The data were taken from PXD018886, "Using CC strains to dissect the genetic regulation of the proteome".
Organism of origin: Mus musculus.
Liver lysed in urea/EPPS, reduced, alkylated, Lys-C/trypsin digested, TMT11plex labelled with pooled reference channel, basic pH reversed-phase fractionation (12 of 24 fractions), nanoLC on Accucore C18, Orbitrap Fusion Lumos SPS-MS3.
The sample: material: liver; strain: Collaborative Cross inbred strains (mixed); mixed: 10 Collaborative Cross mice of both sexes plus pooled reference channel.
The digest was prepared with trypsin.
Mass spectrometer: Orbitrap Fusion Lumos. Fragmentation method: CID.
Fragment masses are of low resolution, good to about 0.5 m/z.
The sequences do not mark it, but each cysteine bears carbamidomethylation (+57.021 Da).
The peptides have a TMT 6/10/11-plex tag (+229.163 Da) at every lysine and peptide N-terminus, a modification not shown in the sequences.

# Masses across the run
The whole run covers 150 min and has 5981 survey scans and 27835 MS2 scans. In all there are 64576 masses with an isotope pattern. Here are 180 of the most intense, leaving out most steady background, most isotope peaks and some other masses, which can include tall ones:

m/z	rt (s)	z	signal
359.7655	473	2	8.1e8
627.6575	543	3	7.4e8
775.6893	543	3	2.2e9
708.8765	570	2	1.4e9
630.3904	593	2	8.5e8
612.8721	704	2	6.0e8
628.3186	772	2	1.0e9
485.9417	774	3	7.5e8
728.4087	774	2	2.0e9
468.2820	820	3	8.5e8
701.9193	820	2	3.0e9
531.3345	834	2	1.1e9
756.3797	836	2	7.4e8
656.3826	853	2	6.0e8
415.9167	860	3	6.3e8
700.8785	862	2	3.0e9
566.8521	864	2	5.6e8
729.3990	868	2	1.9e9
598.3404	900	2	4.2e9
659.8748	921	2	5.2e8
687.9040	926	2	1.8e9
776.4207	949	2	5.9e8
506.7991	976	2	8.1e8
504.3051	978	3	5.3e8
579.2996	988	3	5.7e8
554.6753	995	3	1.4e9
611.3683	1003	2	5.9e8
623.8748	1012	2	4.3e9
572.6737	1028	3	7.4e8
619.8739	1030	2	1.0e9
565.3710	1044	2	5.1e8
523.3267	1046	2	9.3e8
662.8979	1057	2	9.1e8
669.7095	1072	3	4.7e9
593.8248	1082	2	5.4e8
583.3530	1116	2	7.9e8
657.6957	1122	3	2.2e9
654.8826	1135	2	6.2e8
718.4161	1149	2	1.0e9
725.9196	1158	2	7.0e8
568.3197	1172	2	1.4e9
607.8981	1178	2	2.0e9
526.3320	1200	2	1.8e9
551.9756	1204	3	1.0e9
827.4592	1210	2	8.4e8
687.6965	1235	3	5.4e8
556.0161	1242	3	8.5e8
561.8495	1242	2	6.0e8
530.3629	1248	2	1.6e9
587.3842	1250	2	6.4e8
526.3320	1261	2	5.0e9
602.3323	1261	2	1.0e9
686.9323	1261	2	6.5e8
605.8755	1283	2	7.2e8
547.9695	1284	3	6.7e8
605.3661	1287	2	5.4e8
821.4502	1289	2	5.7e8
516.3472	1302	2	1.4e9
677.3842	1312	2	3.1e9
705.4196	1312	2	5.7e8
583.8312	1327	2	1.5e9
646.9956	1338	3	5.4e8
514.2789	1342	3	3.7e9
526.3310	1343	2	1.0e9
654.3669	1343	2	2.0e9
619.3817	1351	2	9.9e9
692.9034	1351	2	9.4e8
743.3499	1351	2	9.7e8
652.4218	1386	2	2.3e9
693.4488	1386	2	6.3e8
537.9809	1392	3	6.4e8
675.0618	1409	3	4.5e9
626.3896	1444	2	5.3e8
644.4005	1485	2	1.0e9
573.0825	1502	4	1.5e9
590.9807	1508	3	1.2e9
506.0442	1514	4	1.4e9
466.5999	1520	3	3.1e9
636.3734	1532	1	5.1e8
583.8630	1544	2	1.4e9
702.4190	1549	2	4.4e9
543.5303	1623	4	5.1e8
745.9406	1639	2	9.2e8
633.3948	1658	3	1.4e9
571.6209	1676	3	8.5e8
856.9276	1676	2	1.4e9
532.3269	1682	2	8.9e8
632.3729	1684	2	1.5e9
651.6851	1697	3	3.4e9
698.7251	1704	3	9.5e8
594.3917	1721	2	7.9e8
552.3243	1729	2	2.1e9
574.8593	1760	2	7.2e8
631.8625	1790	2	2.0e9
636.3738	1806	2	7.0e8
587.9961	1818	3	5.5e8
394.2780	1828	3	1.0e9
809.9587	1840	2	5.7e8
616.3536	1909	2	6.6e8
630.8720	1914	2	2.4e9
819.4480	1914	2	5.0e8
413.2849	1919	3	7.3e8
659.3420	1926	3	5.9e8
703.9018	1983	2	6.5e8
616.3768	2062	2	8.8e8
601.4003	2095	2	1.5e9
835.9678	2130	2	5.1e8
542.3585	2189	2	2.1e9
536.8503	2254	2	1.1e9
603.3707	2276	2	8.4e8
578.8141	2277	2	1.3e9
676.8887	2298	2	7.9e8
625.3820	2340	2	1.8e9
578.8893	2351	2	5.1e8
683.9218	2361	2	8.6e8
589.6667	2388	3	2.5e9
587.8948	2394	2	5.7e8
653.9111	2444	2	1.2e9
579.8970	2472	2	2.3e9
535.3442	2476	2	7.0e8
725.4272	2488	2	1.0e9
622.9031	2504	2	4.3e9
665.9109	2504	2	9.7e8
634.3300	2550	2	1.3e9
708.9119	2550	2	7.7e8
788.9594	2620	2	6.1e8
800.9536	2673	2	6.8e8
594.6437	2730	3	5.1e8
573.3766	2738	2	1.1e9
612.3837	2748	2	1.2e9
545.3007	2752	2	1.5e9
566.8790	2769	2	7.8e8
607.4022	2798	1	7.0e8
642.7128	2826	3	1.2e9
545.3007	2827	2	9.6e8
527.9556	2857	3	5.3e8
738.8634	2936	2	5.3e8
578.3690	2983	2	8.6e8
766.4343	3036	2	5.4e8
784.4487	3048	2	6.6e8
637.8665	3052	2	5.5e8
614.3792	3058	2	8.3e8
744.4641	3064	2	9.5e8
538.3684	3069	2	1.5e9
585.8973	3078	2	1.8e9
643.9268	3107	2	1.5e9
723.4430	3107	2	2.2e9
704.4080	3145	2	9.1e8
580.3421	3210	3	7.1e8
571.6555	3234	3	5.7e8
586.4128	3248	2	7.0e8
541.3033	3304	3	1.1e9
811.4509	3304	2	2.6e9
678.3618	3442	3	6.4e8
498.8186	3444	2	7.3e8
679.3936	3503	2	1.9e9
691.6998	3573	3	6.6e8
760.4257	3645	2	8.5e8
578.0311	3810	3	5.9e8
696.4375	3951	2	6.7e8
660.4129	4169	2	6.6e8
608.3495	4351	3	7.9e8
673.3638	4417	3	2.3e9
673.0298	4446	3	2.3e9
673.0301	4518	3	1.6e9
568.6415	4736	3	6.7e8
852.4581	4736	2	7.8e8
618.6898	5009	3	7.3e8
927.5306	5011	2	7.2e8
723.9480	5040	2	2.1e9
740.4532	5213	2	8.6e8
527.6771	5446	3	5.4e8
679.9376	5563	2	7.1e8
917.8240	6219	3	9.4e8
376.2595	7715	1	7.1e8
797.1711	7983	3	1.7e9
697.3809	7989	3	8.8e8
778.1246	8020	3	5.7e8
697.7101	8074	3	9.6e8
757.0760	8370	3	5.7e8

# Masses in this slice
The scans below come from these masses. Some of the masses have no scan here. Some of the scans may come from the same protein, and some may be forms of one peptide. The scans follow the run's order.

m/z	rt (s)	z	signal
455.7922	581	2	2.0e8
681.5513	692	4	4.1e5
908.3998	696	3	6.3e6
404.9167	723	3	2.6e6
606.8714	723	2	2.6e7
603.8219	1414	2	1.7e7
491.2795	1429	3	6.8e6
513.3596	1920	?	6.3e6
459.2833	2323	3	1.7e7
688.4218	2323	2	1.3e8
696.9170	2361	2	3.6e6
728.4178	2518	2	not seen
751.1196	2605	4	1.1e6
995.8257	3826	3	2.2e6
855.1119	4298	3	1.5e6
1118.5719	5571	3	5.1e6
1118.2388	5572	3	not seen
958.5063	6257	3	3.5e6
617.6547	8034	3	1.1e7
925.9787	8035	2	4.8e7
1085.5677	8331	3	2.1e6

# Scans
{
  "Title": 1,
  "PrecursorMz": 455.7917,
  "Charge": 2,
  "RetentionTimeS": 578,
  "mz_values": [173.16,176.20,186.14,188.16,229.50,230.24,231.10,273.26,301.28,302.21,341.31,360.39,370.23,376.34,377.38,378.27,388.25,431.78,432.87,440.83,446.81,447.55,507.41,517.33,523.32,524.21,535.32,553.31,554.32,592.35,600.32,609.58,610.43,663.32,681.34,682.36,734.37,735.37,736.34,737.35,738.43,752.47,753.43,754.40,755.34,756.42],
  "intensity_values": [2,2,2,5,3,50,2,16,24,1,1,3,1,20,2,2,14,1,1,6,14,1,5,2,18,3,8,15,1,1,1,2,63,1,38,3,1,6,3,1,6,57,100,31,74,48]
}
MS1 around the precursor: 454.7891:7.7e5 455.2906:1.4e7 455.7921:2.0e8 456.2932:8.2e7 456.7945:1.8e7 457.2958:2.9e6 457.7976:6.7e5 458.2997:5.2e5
Candidate: unassigned

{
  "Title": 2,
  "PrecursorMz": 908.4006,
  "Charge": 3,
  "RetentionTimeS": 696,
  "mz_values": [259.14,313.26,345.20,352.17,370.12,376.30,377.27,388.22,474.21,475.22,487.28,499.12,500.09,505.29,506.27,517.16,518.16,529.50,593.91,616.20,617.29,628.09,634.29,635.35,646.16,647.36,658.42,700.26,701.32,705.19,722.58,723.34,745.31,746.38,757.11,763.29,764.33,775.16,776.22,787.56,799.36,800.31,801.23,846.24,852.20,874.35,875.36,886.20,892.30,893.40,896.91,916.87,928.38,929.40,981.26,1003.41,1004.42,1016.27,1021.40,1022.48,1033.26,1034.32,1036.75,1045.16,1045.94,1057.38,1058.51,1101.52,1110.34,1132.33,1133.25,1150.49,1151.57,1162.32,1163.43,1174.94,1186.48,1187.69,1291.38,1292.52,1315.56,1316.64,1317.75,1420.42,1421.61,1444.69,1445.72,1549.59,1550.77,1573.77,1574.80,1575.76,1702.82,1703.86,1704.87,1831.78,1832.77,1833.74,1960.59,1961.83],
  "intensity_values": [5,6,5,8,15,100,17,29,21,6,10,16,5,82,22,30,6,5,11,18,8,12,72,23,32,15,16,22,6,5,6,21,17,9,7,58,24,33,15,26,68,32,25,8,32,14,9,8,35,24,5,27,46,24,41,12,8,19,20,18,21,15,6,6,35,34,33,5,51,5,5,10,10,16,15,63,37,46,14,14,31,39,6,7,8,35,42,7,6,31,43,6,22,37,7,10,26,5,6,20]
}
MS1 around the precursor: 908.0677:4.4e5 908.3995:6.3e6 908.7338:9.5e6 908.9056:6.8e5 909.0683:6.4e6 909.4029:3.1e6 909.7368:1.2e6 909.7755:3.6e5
Candidate: DEPEVEEEEEEEEEEEEK, near certain
Explained peaks:
* 345.20 = b1
* 376.30 = y1
* 377.27 = y1+i
* 474.21 = b2
* 475.22 = b2+i
* 487.28 = y2-18
* 505.29 = y2
* 506.27 = y2+i
* 593.91 = b8^2
* 634.29 = y3
* 635.35 = y3+i
* 658.42 = b9^2
* 700.26 = b4
* 701.32 = b4+i
* 705.19 = y9^2
* 745.31 = y4-18
* 763.29 = y4
* 764.33 = y4+i
* 787.56 = b11^2
* 799.36 = b5
* 800.31 = b5+i
* 852.20 = b12^2
* 874.35 = y5-18
* 892.30 = y5
* 893.40 = y5+i
* 916.87 = b13^2
* 928.38 = b6
* 929.40 = b6+i
* 981.26 = b14^2
* 1003.41 = y6-18 or y14-18^2
* 1021.40 = y6
* 1057.38 = b7
* 1110.34 = b16^2
* 1150.49 = y7
* 1174.94 = b17^2
* 1186.48 = b8
* 1315.56 = b9
* 1444.69 = b10
* 1831.78 = b13
* 1960.59 = b14

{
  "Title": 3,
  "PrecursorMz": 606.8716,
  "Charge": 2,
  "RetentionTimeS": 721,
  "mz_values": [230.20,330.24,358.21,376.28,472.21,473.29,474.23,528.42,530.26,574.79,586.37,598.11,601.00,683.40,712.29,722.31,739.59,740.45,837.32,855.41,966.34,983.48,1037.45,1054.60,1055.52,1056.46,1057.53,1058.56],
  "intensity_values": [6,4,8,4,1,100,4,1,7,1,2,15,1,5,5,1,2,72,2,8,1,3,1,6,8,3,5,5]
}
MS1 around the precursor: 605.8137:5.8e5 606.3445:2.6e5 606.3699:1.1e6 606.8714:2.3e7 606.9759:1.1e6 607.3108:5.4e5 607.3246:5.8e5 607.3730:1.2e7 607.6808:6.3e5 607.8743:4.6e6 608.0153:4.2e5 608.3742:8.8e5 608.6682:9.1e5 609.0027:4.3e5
Candidate: QDGPLPK, near certain
Explained peaks:
* 330.24 = a1
* 376.28 = y1
* 473.29 = y2
* 474.23 = y2+i
* 530.26 = b3
* 586.37 = y3
* 598.11 = parent-18^2
* 683.40 = y4
* 712.29 = a5
* 740.45 = y5
* 855.41 = y6

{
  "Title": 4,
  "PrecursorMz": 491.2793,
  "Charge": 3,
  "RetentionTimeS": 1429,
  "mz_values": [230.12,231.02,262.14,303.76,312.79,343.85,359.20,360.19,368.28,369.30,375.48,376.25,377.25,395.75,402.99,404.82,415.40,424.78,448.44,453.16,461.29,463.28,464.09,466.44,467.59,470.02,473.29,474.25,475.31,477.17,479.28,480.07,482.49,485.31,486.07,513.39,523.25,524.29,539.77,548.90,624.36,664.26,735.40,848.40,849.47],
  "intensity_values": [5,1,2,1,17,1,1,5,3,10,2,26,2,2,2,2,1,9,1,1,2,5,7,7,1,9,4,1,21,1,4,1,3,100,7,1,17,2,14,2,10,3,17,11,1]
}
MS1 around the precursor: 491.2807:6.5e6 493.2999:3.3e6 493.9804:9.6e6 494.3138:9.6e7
Candidate: AESFALTM[Oxidation]K, near certain
Explained peaks:
* 262.14 = y2^2
* 312.79 = y3^2
* 368.28 = b5^2
* 369.30 = y4^2
* 376.25 = y1
* 377.25 = y1+i
* 404.82 = y5^2
* 424.78 = b6^2
* 466.44 = b7-18^2
* 475.31 = b7^2
* 485.31 = parent-18^3
* 523.25 = y2
* 524.29 = y2+i
* 539.77 = b8-18^2
* 548.90 = b8^2
* 624.36 = y3
* 664.26 = b4
* 735.40 = b5
* 848.40 = b6
* 849.47 = b6+i

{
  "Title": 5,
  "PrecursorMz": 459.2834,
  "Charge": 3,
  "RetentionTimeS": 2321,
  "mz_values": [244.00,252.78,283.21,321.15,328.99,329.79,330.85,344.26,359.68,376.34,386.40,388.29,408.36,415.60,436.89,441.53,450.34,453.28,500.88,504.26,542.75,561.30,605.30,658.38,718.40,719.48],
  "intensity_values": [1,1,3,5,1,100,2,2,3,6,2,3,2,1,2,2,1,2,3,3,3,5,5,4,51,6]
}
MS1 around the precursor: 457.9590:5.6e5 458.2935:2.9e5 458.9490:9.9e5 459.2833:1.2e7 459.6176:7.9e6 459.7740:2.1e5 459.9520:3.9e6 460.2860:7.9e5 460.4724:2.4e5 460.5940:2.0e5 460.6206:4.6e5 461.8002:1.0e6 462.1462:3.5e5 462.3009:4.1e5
Candidate: FVEIPGQK, near certain
Explained peaks:
* 329.79 = y4^2
* 359.68 = b4^2
* 376.34 = y1
* 386.40 = y5^2
* 408.36 = b5^2
* 504.26 = y2
* 561.30 = y3
* 605.30 = b3
* 658.38 = y4
* 718.40 = b4
* 719.48 = b4+i

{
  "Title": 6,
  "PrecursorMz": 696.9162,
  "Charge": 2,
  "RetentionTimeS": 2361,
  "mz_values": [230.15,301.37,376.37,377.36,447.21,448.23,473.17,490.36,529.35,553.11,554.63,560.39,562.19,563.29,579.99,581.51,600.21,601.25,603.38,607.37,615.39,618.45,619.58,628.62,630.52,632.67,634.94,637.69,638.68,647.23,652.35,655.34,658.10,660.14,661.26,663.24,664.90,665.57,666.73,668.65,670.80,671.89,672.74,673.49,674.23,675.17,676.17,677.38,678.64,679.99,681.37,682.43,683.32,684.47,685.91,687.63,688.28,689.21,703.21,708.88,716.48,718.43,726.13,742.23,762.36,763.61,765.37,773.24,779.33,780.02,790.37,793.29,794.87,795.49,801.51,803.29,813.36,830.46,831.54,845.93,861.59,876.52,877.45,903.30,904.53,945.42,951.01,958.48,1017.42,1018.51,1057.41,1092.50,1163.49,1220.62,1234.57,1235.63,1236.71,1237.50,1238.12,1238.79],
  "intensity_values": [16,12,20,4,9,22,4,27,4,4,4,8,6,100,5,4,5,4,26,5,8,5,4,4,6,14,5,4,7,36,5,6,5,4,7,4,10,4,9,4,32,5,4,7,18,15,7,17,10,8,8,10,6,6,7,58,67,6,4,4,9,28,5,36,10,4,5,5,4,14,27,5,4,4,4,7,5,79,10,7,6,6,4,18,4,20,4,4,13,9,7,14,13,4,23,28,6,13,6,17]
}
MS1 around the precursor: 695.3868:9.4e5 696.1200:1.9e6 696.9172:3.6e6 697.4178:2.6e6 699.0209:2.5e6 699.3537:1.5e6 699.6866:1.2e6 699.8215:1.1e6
Candidate: AFDNIINK, near certain
Explained peaks:
* 301.37 = b1
* 376.37 = y1
* 377.36 = y1+i
* 448.23 = b2
* 490.36 = y2
* 563.29 = b3
* 603.38 = y3
* 677.38 = b4
* 688.28 = parent-18^2
* 716.48 = y4
* 762.36 = a5
* 790.37 = b5
* 830.46 = y5
* 831.54 = y5+i
* 903.30 = b6
* 945.42 = y6
* 1017.42 = b7
* 1018.51 = b7+i
* 1092.50 = y7

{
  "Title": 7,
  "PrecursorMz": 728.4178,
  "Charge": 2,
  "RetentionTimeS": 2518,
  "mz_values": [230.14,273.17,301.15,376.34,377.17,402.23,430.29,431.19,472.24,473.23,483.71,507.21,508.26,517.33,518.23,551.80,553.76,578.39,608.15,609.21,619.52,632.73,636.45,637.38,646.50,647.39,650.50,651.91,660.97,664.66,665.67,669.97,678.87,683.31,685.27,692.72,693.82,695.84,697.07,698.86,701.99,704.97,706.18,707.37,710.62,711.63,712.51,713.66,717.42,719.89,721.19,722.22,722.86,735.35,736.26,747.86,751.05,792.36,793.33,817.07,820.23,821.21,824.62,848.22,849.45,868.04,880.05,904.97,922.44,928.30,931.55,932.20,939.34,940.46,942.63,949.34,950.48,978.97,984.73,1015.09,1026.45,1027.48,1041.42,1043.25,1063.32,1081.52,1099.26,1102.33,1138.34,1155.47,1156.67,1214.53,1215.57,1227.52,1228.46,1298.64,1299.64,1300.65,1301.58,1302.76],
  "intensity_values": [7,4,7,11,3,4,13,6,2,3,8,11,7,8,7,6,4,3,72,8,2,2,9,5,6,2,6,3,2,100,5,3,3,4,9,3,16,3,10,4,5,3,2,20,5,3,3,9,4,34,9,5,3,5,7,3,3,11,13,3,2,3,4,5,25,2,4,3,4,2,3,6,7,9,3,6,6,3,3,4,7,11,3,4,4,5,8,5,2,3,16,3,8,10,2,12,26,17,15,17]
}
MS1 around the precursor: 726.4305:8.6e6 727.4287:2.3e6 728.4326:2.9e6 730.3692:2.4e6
Relative to scan 4, the neutral mass is about 16.00 Da lighter. Recurring here: scan 4's b5 and y1. Shifted by that mass: that scan's y2 to 507.21, y3 to 608.15.
Candidate: AESFALTMK, near certain
Explained peaks:
* 273.17 = a1
* 301.15 = b1
* 376.34 = y1
* 377.17 = y1+i
* 402.23 = a2
* 430.29 = b2
* 507.21 = y2
* 517.33 = b3
* 608.15 = y3
* 609.21 = y3+i
* 707.37 = a5
* 717.42 = b5-18
* 721.19 = y4
* 735.35 = b5
* 792.36 = y5
* 922.44 = y6-17
* 931.55 = b7-18
* 949.34 = b7
* 1026.45 = y7
* 1155.47 = y8

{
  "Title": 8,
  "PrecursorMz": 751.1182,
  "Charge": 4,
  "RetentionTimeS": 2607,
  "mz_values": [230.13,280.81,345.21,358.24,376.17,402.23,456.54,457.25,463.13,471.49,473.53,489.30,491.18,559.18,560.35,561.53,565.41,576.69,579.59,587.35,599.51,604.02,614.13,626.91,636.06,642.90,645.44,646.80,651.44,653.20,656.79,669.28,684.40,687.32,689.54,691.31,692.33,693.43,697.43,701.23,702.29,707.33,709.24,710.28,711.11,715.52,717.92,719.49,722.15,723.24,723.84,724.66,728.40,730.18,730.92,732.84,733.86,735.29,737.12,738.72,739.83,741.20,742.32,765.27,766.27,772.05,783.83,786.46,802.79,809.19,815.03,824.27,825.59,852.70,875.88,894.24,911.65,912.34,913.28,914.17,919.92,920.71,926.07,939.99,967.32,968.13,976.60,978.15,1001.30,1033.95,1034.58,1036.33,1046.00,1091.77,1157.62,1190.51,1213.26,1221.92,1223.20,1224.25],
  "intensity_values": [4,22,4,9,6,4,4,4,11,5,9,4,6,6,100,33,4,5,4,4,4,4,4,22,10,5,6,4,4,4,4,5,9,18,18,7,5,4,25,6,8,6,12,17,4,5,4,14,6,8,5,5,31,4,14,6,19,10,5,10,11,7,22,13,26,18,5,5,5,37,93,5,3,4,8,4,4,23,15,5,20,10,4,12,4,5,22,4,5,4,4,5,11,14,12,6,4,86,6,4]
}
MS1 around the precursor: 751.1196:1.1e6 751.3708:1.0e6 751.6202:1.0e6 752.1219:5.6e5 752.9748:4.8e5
Candidate: CVFEM[Oxidation]PNENDKLN[Deamidated]DMEPSK, very likely or CVFEM[Oxidation]PNEN[Deamidated]DKLNDMEPSK, long shot
The peaks do not settle the modification site.
Explained peaks for the first candidate:
* 280.81 = y3^2
* 358.24 = y1-18
* 376.17 = y1
* 463.13 = y2
* 489.30 = b2
* 560.35 = y3
* 561.53 = y3+i
* 626.91 = b8^2 or y12^3
* 689.54 = y4
* 697.43 = y14^3
* 765.27 = b4
* 875.88 = y11^2
* 912.34 = b5
* 913.28 = b5+i
* 919.92 = b11^2
* 939.99 = y12^2
* 976.60 = b12^2
* 1046.00 = y14^2
* 1091.77 = b14^2
* 1221.92 = b16^2

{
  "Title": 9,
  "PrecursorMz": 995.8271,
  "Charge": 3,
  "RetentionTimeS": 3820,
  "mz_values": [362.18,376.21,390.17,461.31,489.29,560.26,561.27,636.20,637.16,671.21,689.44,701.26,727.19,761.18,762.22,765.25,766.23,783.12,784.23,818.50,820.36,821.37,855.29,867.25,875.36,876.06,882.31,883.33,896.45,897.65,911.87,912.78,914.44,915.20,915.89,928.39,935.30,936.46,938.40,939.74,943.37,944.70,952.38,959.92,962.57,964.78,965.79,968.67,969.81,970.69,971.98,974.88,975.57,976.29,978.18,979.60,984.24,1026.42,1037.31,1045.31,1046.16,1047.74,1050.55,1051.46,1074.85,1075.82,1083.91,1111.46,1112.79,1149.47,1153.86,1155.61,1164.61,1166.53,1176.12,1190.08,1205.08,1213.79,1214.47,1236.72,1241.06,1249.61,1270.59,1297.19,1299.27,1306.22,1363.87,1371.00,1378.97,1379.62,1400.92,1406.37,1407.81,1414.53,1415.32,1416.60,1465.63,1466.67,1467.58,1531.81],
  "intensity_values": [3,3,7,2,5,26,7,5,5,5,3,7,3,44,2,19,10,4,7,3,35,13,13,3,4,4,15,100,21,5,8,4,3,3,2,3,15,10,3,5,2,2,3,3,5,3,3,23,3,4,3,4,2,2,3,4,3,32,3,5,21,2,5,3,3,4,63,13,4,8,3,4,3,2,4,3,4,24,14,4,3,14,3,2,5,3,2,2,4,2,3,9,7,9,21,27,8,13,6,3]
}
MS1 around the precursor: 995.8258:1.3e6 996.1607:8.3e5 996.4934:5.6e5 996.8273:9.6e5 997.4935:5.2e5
Compared with scan 8, this peptide measures about 15.98 Da lighter. Recurring here: that scan's b2, b4, y1, y3 and y4. Shifted by that mass, divided by the ion's charge: scan 8's b5 to 896.45, b11^2 to 911.87, b12^2 to 968.67, b14^2 to 1083.91, b16^2 to 1213.79.
Candidate: CVFEMPNENDKLN[Deamidated]DMEPSK, very likely
Explained peaks:
* 362.18 = a1
* 376.21 = y1
* 390.17 = b1
* 489.29 = b2
* 560.26 = y3
* 561.27 = y3+i
* 636.20 = b3
* 689.44 = y4
* 761.18 = y9^2
* 765.25 = b4
* 766.23 = b4+i
* 818.50 = y10^2
* 820.36 = y5
* 821.37 = y5+i
* 875.36 = y11^2
* 896.45 = b5
* 911.87 = b11^2
* 935.30 = y6
* 936.46 = y6+i
* 968.67 = b12^2
* 1026.42 = b13^2
* 1050.55 = y7
* 1051.46 = y7+i
* 1083.91 = b14^2
* 1111.46 = y15^2
* 1213.79 = b16^2
* 1465.63 = b10

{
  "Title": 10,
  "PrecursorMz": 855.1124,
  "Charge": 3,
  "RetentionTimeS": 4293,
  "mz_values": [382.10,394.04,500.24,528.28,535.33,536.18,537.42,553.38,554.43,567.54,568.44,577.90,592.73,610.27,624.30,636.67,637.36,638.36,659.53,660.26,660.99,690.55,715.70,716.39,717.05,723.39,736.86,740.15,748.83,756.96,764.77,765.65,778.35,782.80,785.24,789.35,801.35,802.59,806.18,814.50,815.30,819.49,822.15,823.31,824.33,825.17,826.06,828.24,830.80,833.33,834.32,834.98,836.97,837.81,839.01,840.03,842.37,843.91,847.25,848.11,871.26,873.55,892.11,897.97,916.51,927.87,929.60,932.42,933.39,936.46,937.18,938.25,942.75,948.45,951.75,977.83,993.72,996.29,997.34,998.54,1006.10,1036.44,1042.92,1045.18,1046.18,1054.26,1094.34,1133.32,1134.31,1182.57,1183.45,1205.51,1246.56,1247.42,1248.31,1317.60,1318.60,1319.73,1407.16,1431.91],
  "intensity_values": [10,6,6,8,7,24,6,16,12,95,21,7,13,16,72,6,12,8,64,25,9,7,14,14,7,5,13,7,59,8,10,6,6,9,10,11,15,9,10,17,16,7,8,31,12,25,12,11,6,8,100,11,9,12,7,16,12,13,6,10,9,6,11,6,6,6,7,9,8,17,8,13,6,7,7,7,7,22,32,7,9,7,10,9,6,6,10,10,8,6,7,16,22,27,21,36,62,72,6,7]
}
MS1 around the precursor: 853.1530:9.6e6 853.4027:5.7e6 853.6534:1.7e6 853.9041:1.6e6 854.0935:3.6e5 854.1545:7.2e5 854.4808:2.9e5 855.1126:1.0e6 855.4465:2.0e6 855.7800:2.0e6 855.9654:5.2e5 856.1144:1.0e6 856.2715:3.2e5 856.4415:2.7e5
Candidate: EM[Oxidation]NSAFAHLPQGVLWTCK, near certain
Explained peaks:
* 536.18 = y2
* 567.54 = b8^2
* 624.30 = b9^2
* 637.36 = y3
* 659.53 = y9^2
* 716.39 = y10^2
* 764.77 = b12^2
* 778.35 = b5
* 814.50 = b13^2
* 823.31 = y4
* 824.33 = y4+i
* 936.46 = y5
* 996.29 = b7
* 1133.32 = b8
* 1134.31 = b8+i
* 1246.56 = b9
* 1317.60 = y9

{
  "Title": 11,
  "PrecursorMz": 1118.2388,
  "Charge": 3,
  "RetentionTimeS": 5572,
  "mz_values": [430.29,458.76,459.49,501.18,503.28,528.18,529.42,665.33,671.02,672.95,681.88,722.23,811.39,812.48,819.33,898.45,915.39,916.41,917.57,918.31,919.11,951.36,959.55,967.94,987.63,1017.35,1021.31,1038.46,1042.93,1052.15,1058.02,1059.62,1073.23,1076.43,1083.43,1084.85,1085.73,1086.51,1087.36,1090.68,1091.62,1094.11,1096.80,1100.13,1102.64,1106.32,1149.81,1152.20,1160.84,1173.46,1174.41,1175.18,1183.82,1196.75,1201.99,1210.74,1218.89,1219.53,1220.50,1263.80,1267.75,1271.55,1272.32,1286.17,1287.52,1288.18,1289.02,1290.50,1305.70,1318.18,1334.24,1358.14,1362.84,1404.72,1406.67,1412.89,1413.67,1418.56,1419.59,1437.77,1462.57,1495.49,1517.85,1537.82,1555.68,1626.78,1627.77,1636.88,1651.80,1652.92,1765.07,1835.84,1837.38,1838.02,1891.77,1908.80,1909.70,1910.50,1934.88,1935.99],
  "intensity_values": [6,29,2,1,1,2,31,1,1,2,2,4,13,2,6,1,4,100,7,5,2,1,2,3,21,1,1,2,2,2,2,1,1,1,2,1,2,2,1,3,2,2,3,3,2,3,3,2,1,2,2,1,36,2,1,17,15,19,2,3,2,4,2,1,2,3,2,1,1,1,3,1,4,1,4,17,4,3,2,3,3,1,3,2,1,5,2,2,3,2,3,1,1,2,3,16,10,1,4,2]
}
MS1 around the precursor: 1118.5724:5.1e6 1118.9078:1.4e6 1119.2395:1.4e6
Candidate: SLVPGQPQLNVCNQAVMNWAPPGCEK, near certain
Explained peaks:
* 430.29 = b2
* 458.76 = y6^2
* 529.42 = b3
* 722.23 = y4
* 811.39 = b6
* 812.48 = b6+i
* 819.33 = y5
* 916.41 = y6
* 917.57 = y6+i
* 967.94 = b16^2
* 987.63 = y7 or y15-17^2
* 1090.68 = b18^2
* 1102.64 = y17^2
* 1183.82 = b19^2
* 1219.53 = b20^2
* 1263.80 = b10
* 1267.75 = b21^2
* 1271.55 = y20^2
* 1287.52 = y9
* 1362.84 = b11
* 1412.89 = y23^2
* 1418.56 = y10
* 1419.59 = y10+i
* 1517.85 = y11
* 1934.88 = b16
* 1935.99 = b16+i

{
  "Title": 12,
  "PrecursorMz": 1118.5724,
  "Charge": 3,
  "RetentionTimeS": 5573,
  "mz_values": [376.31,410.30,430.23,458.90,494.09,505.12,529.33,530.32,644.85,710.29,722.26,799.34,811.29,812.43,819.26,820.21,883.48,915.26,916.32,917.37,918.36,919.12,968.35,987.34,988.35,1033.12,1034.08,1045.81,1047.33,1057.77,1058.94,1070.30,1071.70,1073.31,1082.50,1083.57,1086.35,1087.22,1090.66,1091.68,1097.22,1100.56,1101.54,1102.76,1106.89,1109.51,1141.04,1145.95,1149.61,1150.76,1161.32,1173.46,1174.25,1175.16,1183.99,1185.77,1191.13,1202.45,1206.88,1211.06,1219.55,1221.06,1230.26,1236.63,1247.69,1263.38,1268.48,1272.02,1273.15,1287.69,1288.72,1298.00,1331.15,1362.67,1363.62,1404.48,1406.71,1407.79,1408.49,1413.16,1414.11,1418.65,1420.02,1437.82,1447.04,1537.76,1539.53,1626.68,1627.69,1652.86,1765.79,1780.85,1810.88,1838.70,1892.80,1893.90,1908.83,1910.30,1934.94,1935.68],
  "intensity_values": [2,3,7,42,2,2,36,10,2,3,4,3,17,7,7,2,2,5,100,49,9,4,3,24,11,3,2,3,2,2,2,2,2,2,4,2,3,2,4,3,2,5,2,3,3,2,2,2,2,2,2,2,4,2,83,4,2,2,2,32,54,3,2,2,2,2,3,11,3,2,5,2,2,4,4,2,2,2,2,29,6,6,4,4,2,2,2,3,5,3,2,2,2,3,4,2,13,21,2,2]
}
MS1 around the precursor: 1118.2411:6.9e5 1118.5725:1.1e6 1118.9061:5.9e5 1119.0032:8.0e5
Candidate: SLVPGQPQLN[Deamidated]VCNQAVMNWAPPGCEK, long shot or SLVPGQPQLNVCN[Deamidated]QAVMNWAPPGCEK, long shot or SLVPGQPQLNVCNQ[Deamidated]AVMNWAPPGCEK, long shot or SLVPGQPQ[Deamidated]LNVCNQAVMNWAPPGCEK, long shot
Explained peaks for the first candidate:
* 410.30 = y5^2
* 430.23 = b2
* 458.90 = y6^2
* 505.12 = y2
* 529.33 = b3
* 530.32 = b3+i
* 722.26 = y4
* 811.29 = b6
* 812.43 = b6+i
* 883.48 = b14^2
* 916.32 = y6
* 917.37 = y6+i
* 968.35 = b16^2
* 987.34 = y7
* 988.35 = y7+i
* 1149.61 = b9
* 1173.46 = y8
* 1183.99 = b19^2
* 1211.06 = b20-18^2 or b20-17^2
* 1219.55 = b20^2
* 1272.02 = y20^2
* 1363.62 = b11
* 1413.16 = y23^2
* 1418.65 = y10
* 1765.79 = b14

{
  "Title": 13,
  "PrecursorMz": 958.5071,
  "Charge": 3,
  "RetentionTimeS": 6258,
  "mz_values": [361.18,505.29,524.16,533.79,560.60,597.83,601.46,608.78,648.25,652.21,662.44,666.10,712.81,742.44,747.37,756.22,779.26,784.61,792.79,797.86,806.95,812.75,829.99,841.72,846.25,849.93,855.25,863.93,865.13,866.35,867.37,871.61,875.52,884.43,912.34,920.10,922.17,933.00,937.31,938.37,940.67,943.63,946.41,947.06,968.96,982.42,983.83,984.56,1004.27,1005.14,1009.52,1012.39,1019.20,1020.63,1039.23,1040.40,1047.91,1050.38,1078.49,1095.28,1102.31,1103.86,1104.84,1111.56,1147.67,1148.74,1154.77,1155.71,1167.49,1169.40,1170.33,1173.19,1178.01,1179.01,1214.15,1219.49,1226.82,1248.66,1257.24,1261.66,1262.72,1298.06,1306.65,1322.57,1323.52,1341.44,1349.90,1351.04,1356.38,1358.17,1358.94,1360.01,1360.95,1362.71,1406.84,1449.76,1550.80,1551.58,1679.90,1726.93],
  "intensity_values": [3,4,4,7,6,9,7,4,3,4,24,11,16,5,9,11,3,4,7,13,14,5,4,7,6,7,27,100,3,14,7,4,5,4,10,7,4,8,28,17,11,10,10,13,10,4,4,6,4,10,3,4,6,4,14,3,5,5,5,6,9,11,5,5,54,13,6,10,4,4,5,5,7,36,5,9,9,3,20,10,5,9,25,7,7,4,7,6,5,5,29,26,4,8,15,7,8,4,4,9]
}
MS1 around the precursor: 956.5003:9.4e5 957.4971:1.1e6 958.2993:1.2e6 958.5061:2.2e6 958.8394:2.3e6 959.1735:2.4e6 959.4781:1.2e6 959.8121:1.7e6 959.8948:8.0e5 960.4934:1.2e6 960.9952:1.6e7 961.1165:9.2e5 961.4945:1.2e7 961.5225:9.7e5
Candidate: MYQKGQETSTNPIASIFAWSR, near certain
Explained peaks:
* 361.18 = b1
* 524.16 = b2
* 597.83 = b6^2
* 648.25 = y5-18
* 652.21 = b3
* 662.44 = b7^2
* 666.10 = y5
* 712.81 = b8^2
* 756.22 = b9^2
* 779.26 = y6
* 797.86 = b10-18^2
* 806.95 = b10^2
* 863.93 = b11^2
* 866.35 = y7
* 867.37 = y7+i
* 912.34 = b12^2
* 933.00 = y17^2
* 937.31 = y8
* 938.37 = y8+i
* 968.96 = b13^2
* 1009.52 = b4
* 1039.23 = b15-18^2
* 1047.91 = b15^2
* 1050.38 = y9
* 1111.56 = y18^2
* 1147.67 = y10
* 1148.74 = y10+i
* 1178.01 = b17^2
* 1257.24 = y20^2
* 1261.66 = y11
* 1262.72 = y11+i
* 1298.06 = b19-17^2 or b19-18^2
* 1306.65 = b19^2 or b7-17
* 1362.71 = y12
* 1449.76 = y13
* 1550.80 = y14
* 1679.90 = y15
* 1726.93 = b11

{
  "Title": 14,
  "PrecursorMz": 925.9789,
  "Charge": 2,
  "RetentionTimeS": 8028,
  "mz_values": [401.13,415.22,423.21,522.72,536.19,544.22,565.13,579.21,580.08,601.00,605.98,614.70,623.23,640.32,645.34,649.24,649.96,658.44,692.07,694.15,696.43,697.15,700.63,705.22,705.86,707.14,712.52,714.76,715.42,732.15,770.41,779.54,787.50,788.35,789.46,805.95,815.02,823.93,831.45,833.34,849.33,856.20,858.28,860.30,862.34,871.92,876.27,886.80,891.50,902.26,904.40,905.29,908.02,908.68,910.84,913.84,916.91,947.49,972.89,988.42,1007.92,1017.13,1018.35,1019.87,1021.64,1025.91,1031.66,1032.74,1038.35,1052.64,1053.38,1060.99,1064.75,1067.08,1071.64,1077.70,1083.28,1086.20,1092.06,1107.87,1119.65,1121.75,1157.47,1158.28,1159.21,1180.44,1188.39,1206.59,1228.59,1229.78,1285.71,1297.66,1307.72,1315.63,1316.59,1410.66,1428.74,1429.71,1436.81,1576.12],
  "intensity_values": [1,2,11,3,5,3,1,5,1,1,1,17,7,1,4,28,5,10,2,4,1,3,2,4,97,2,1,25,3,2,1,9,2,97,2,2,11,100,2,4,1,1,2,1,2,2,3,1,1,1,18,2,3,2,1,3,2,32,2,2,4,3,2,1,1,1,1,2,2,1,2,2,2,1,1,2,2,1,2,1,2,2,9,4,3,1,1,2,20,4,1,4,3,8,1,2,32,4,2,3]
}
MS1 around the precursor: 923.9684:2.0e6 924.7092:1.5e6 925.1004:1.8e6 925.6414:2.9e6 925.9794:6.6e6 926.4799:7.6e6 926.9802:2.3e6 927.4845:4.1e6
Candidate: GQETSTNPIASIFAW, near certain
Explained peaks:
* 423.21 = y3
* 536.19 = y4
* 544.22 = b3
* 623.23 = y5
* 645.34 = b4
* 715.42 = b5-17
* 833.34 = b6
* 904.40 = y8
* 905.29 = y8+i
* 916.91 = parent-18^2
* 947.49 = b7
* 1157.47 = b9
* 1158.28 = b9+i
* 1228.59 = b10
* 1229.78 = b10+i
* 1297.66 = b11-18
* 1307.72 = y12
* 1315.63 = b11
* 1316.59 = b11+i
* 1428.74 = b12
* 1429.71 = b12+i

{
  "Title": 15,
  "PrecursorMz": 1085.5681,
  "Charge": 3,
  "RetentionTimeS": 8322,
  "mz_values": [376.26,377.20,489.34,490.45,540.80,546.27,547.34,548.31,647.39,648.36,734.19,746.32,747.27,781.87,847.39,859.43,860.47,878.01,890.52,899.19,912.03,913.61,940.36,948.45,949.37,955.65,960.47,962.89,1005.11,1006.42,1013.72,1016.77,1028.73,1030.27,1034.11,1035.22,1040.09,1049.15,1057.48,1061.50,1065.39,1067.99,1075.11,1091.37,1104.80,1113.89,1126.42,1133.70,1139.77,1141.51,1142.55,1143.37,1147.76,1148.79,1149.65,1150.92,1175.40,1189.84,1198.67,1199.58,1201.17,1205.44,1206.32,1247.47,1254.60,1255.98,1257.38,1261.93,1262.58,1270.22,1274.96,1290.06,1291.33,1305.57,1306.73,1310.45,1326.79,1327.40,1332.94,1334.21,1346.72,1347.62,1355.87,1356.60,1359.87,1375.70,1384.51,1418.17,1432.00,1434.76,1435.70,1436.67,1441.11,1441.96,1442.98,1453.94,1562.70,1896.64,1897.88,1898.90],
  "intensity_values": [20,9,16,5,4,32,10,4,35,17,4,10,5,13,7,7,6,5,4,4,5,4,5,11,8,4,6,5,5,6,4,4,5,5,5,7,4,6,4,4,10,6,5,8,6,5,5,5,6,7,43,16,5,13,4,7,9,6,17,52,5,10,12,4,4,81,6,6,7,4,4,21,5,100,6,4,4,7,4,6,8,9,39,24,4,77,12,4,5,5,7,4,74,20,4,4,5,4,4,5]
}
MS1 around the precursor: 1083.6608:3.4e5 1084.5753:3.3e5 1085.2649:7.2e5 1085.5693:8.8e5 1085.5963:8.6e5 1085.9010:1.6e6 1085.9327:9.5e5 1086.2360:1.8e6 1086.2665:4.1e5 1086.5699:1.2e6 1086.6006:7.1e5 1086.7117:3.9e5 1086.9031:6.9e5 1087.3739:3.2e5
Candidate: none found

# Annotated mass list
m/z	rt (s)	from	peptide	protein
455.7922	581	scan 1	unlabelled	-
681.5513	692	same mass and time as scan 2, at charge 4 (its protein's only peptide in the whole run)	DEPEVEEEEEEEEEEEEK	Slc4a1ap (rests on one peptide)
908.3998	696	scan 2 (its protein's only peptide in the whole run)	DEPEVEEEEEEEEEEEEK	Slc4a1ap (rests on one peptide)
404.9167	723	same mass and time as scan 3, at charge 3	QDGPLPK	Vapa
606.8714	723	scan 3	QDGPLPK	Vapa
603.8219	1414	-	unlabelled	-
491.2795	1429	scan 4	AESFALTM[Oxidation]K	Ugt3a2
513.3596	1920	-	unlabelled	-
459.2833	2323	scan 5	FVEIPGQK	Ssb
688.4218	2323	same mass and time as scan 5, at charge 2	FVEIPGQK	Ssb
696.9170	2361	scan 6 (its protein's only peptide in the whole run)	AFDNIINK	Dock8 (rests on one peptide)
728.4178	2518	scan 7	AESFALTMK	Ugt3a2
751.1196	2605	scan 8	CVFEM[Oxidation]PNENDKLN[Deamidated]DMEPSK (site uncertain)	Vapa
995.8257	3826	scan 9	CVFEMPNENDKLN[Deamidated]DMEPSK	Vapa
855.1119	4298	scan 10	EM[Oxidation]NSAFAHLPQGVLWTCK	Ugt3a2 (or a close relative)
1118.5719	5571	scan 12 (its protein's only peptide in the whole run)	SLVPGQPQLN[Deamidated]VCNQAVMNWAPPGCEK (only a guess)	Galns, if the peptide is right (rests on one peptide)
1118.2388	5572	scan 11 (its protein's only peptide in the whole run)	SLVPGQPQLNVCNQAVMNWAPPGCEK	Galns (rests on one peptide)
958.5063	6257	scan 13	MYQKGQETSTNPIASIFAWSR	Idh1
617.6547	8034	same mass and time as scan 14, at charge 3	GQETSTNPIASIFAW	Idh1
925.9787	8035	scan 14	GQETSTNPIASIFAW	Idh1
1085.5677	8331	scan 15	unlabelled	-

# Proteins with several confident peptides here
- Scans 3, 8 and 9: 2 peptides of Vesicle-associated membrane protein-associated protein A (Vapa, Q9WV55). These scans cover residues 128-146 and 155-161 of its 249 residues.
- Scans 4, 7 and 10: 2 peptides of UDP-glucuronosyltransferase 3A2 (Ugt3a2, Q8JZZ0). These scans cover residues 315-332 and 417-425 of its 523 residues. 1 of the peptides could also come from a close relative.
- Scans 13 and 14: 2 peptides of Isocitrate dehydrogenase [NADP] cytoplasmic (Idh1, O88844). These scans cover residues 318-338 of its 414 residues.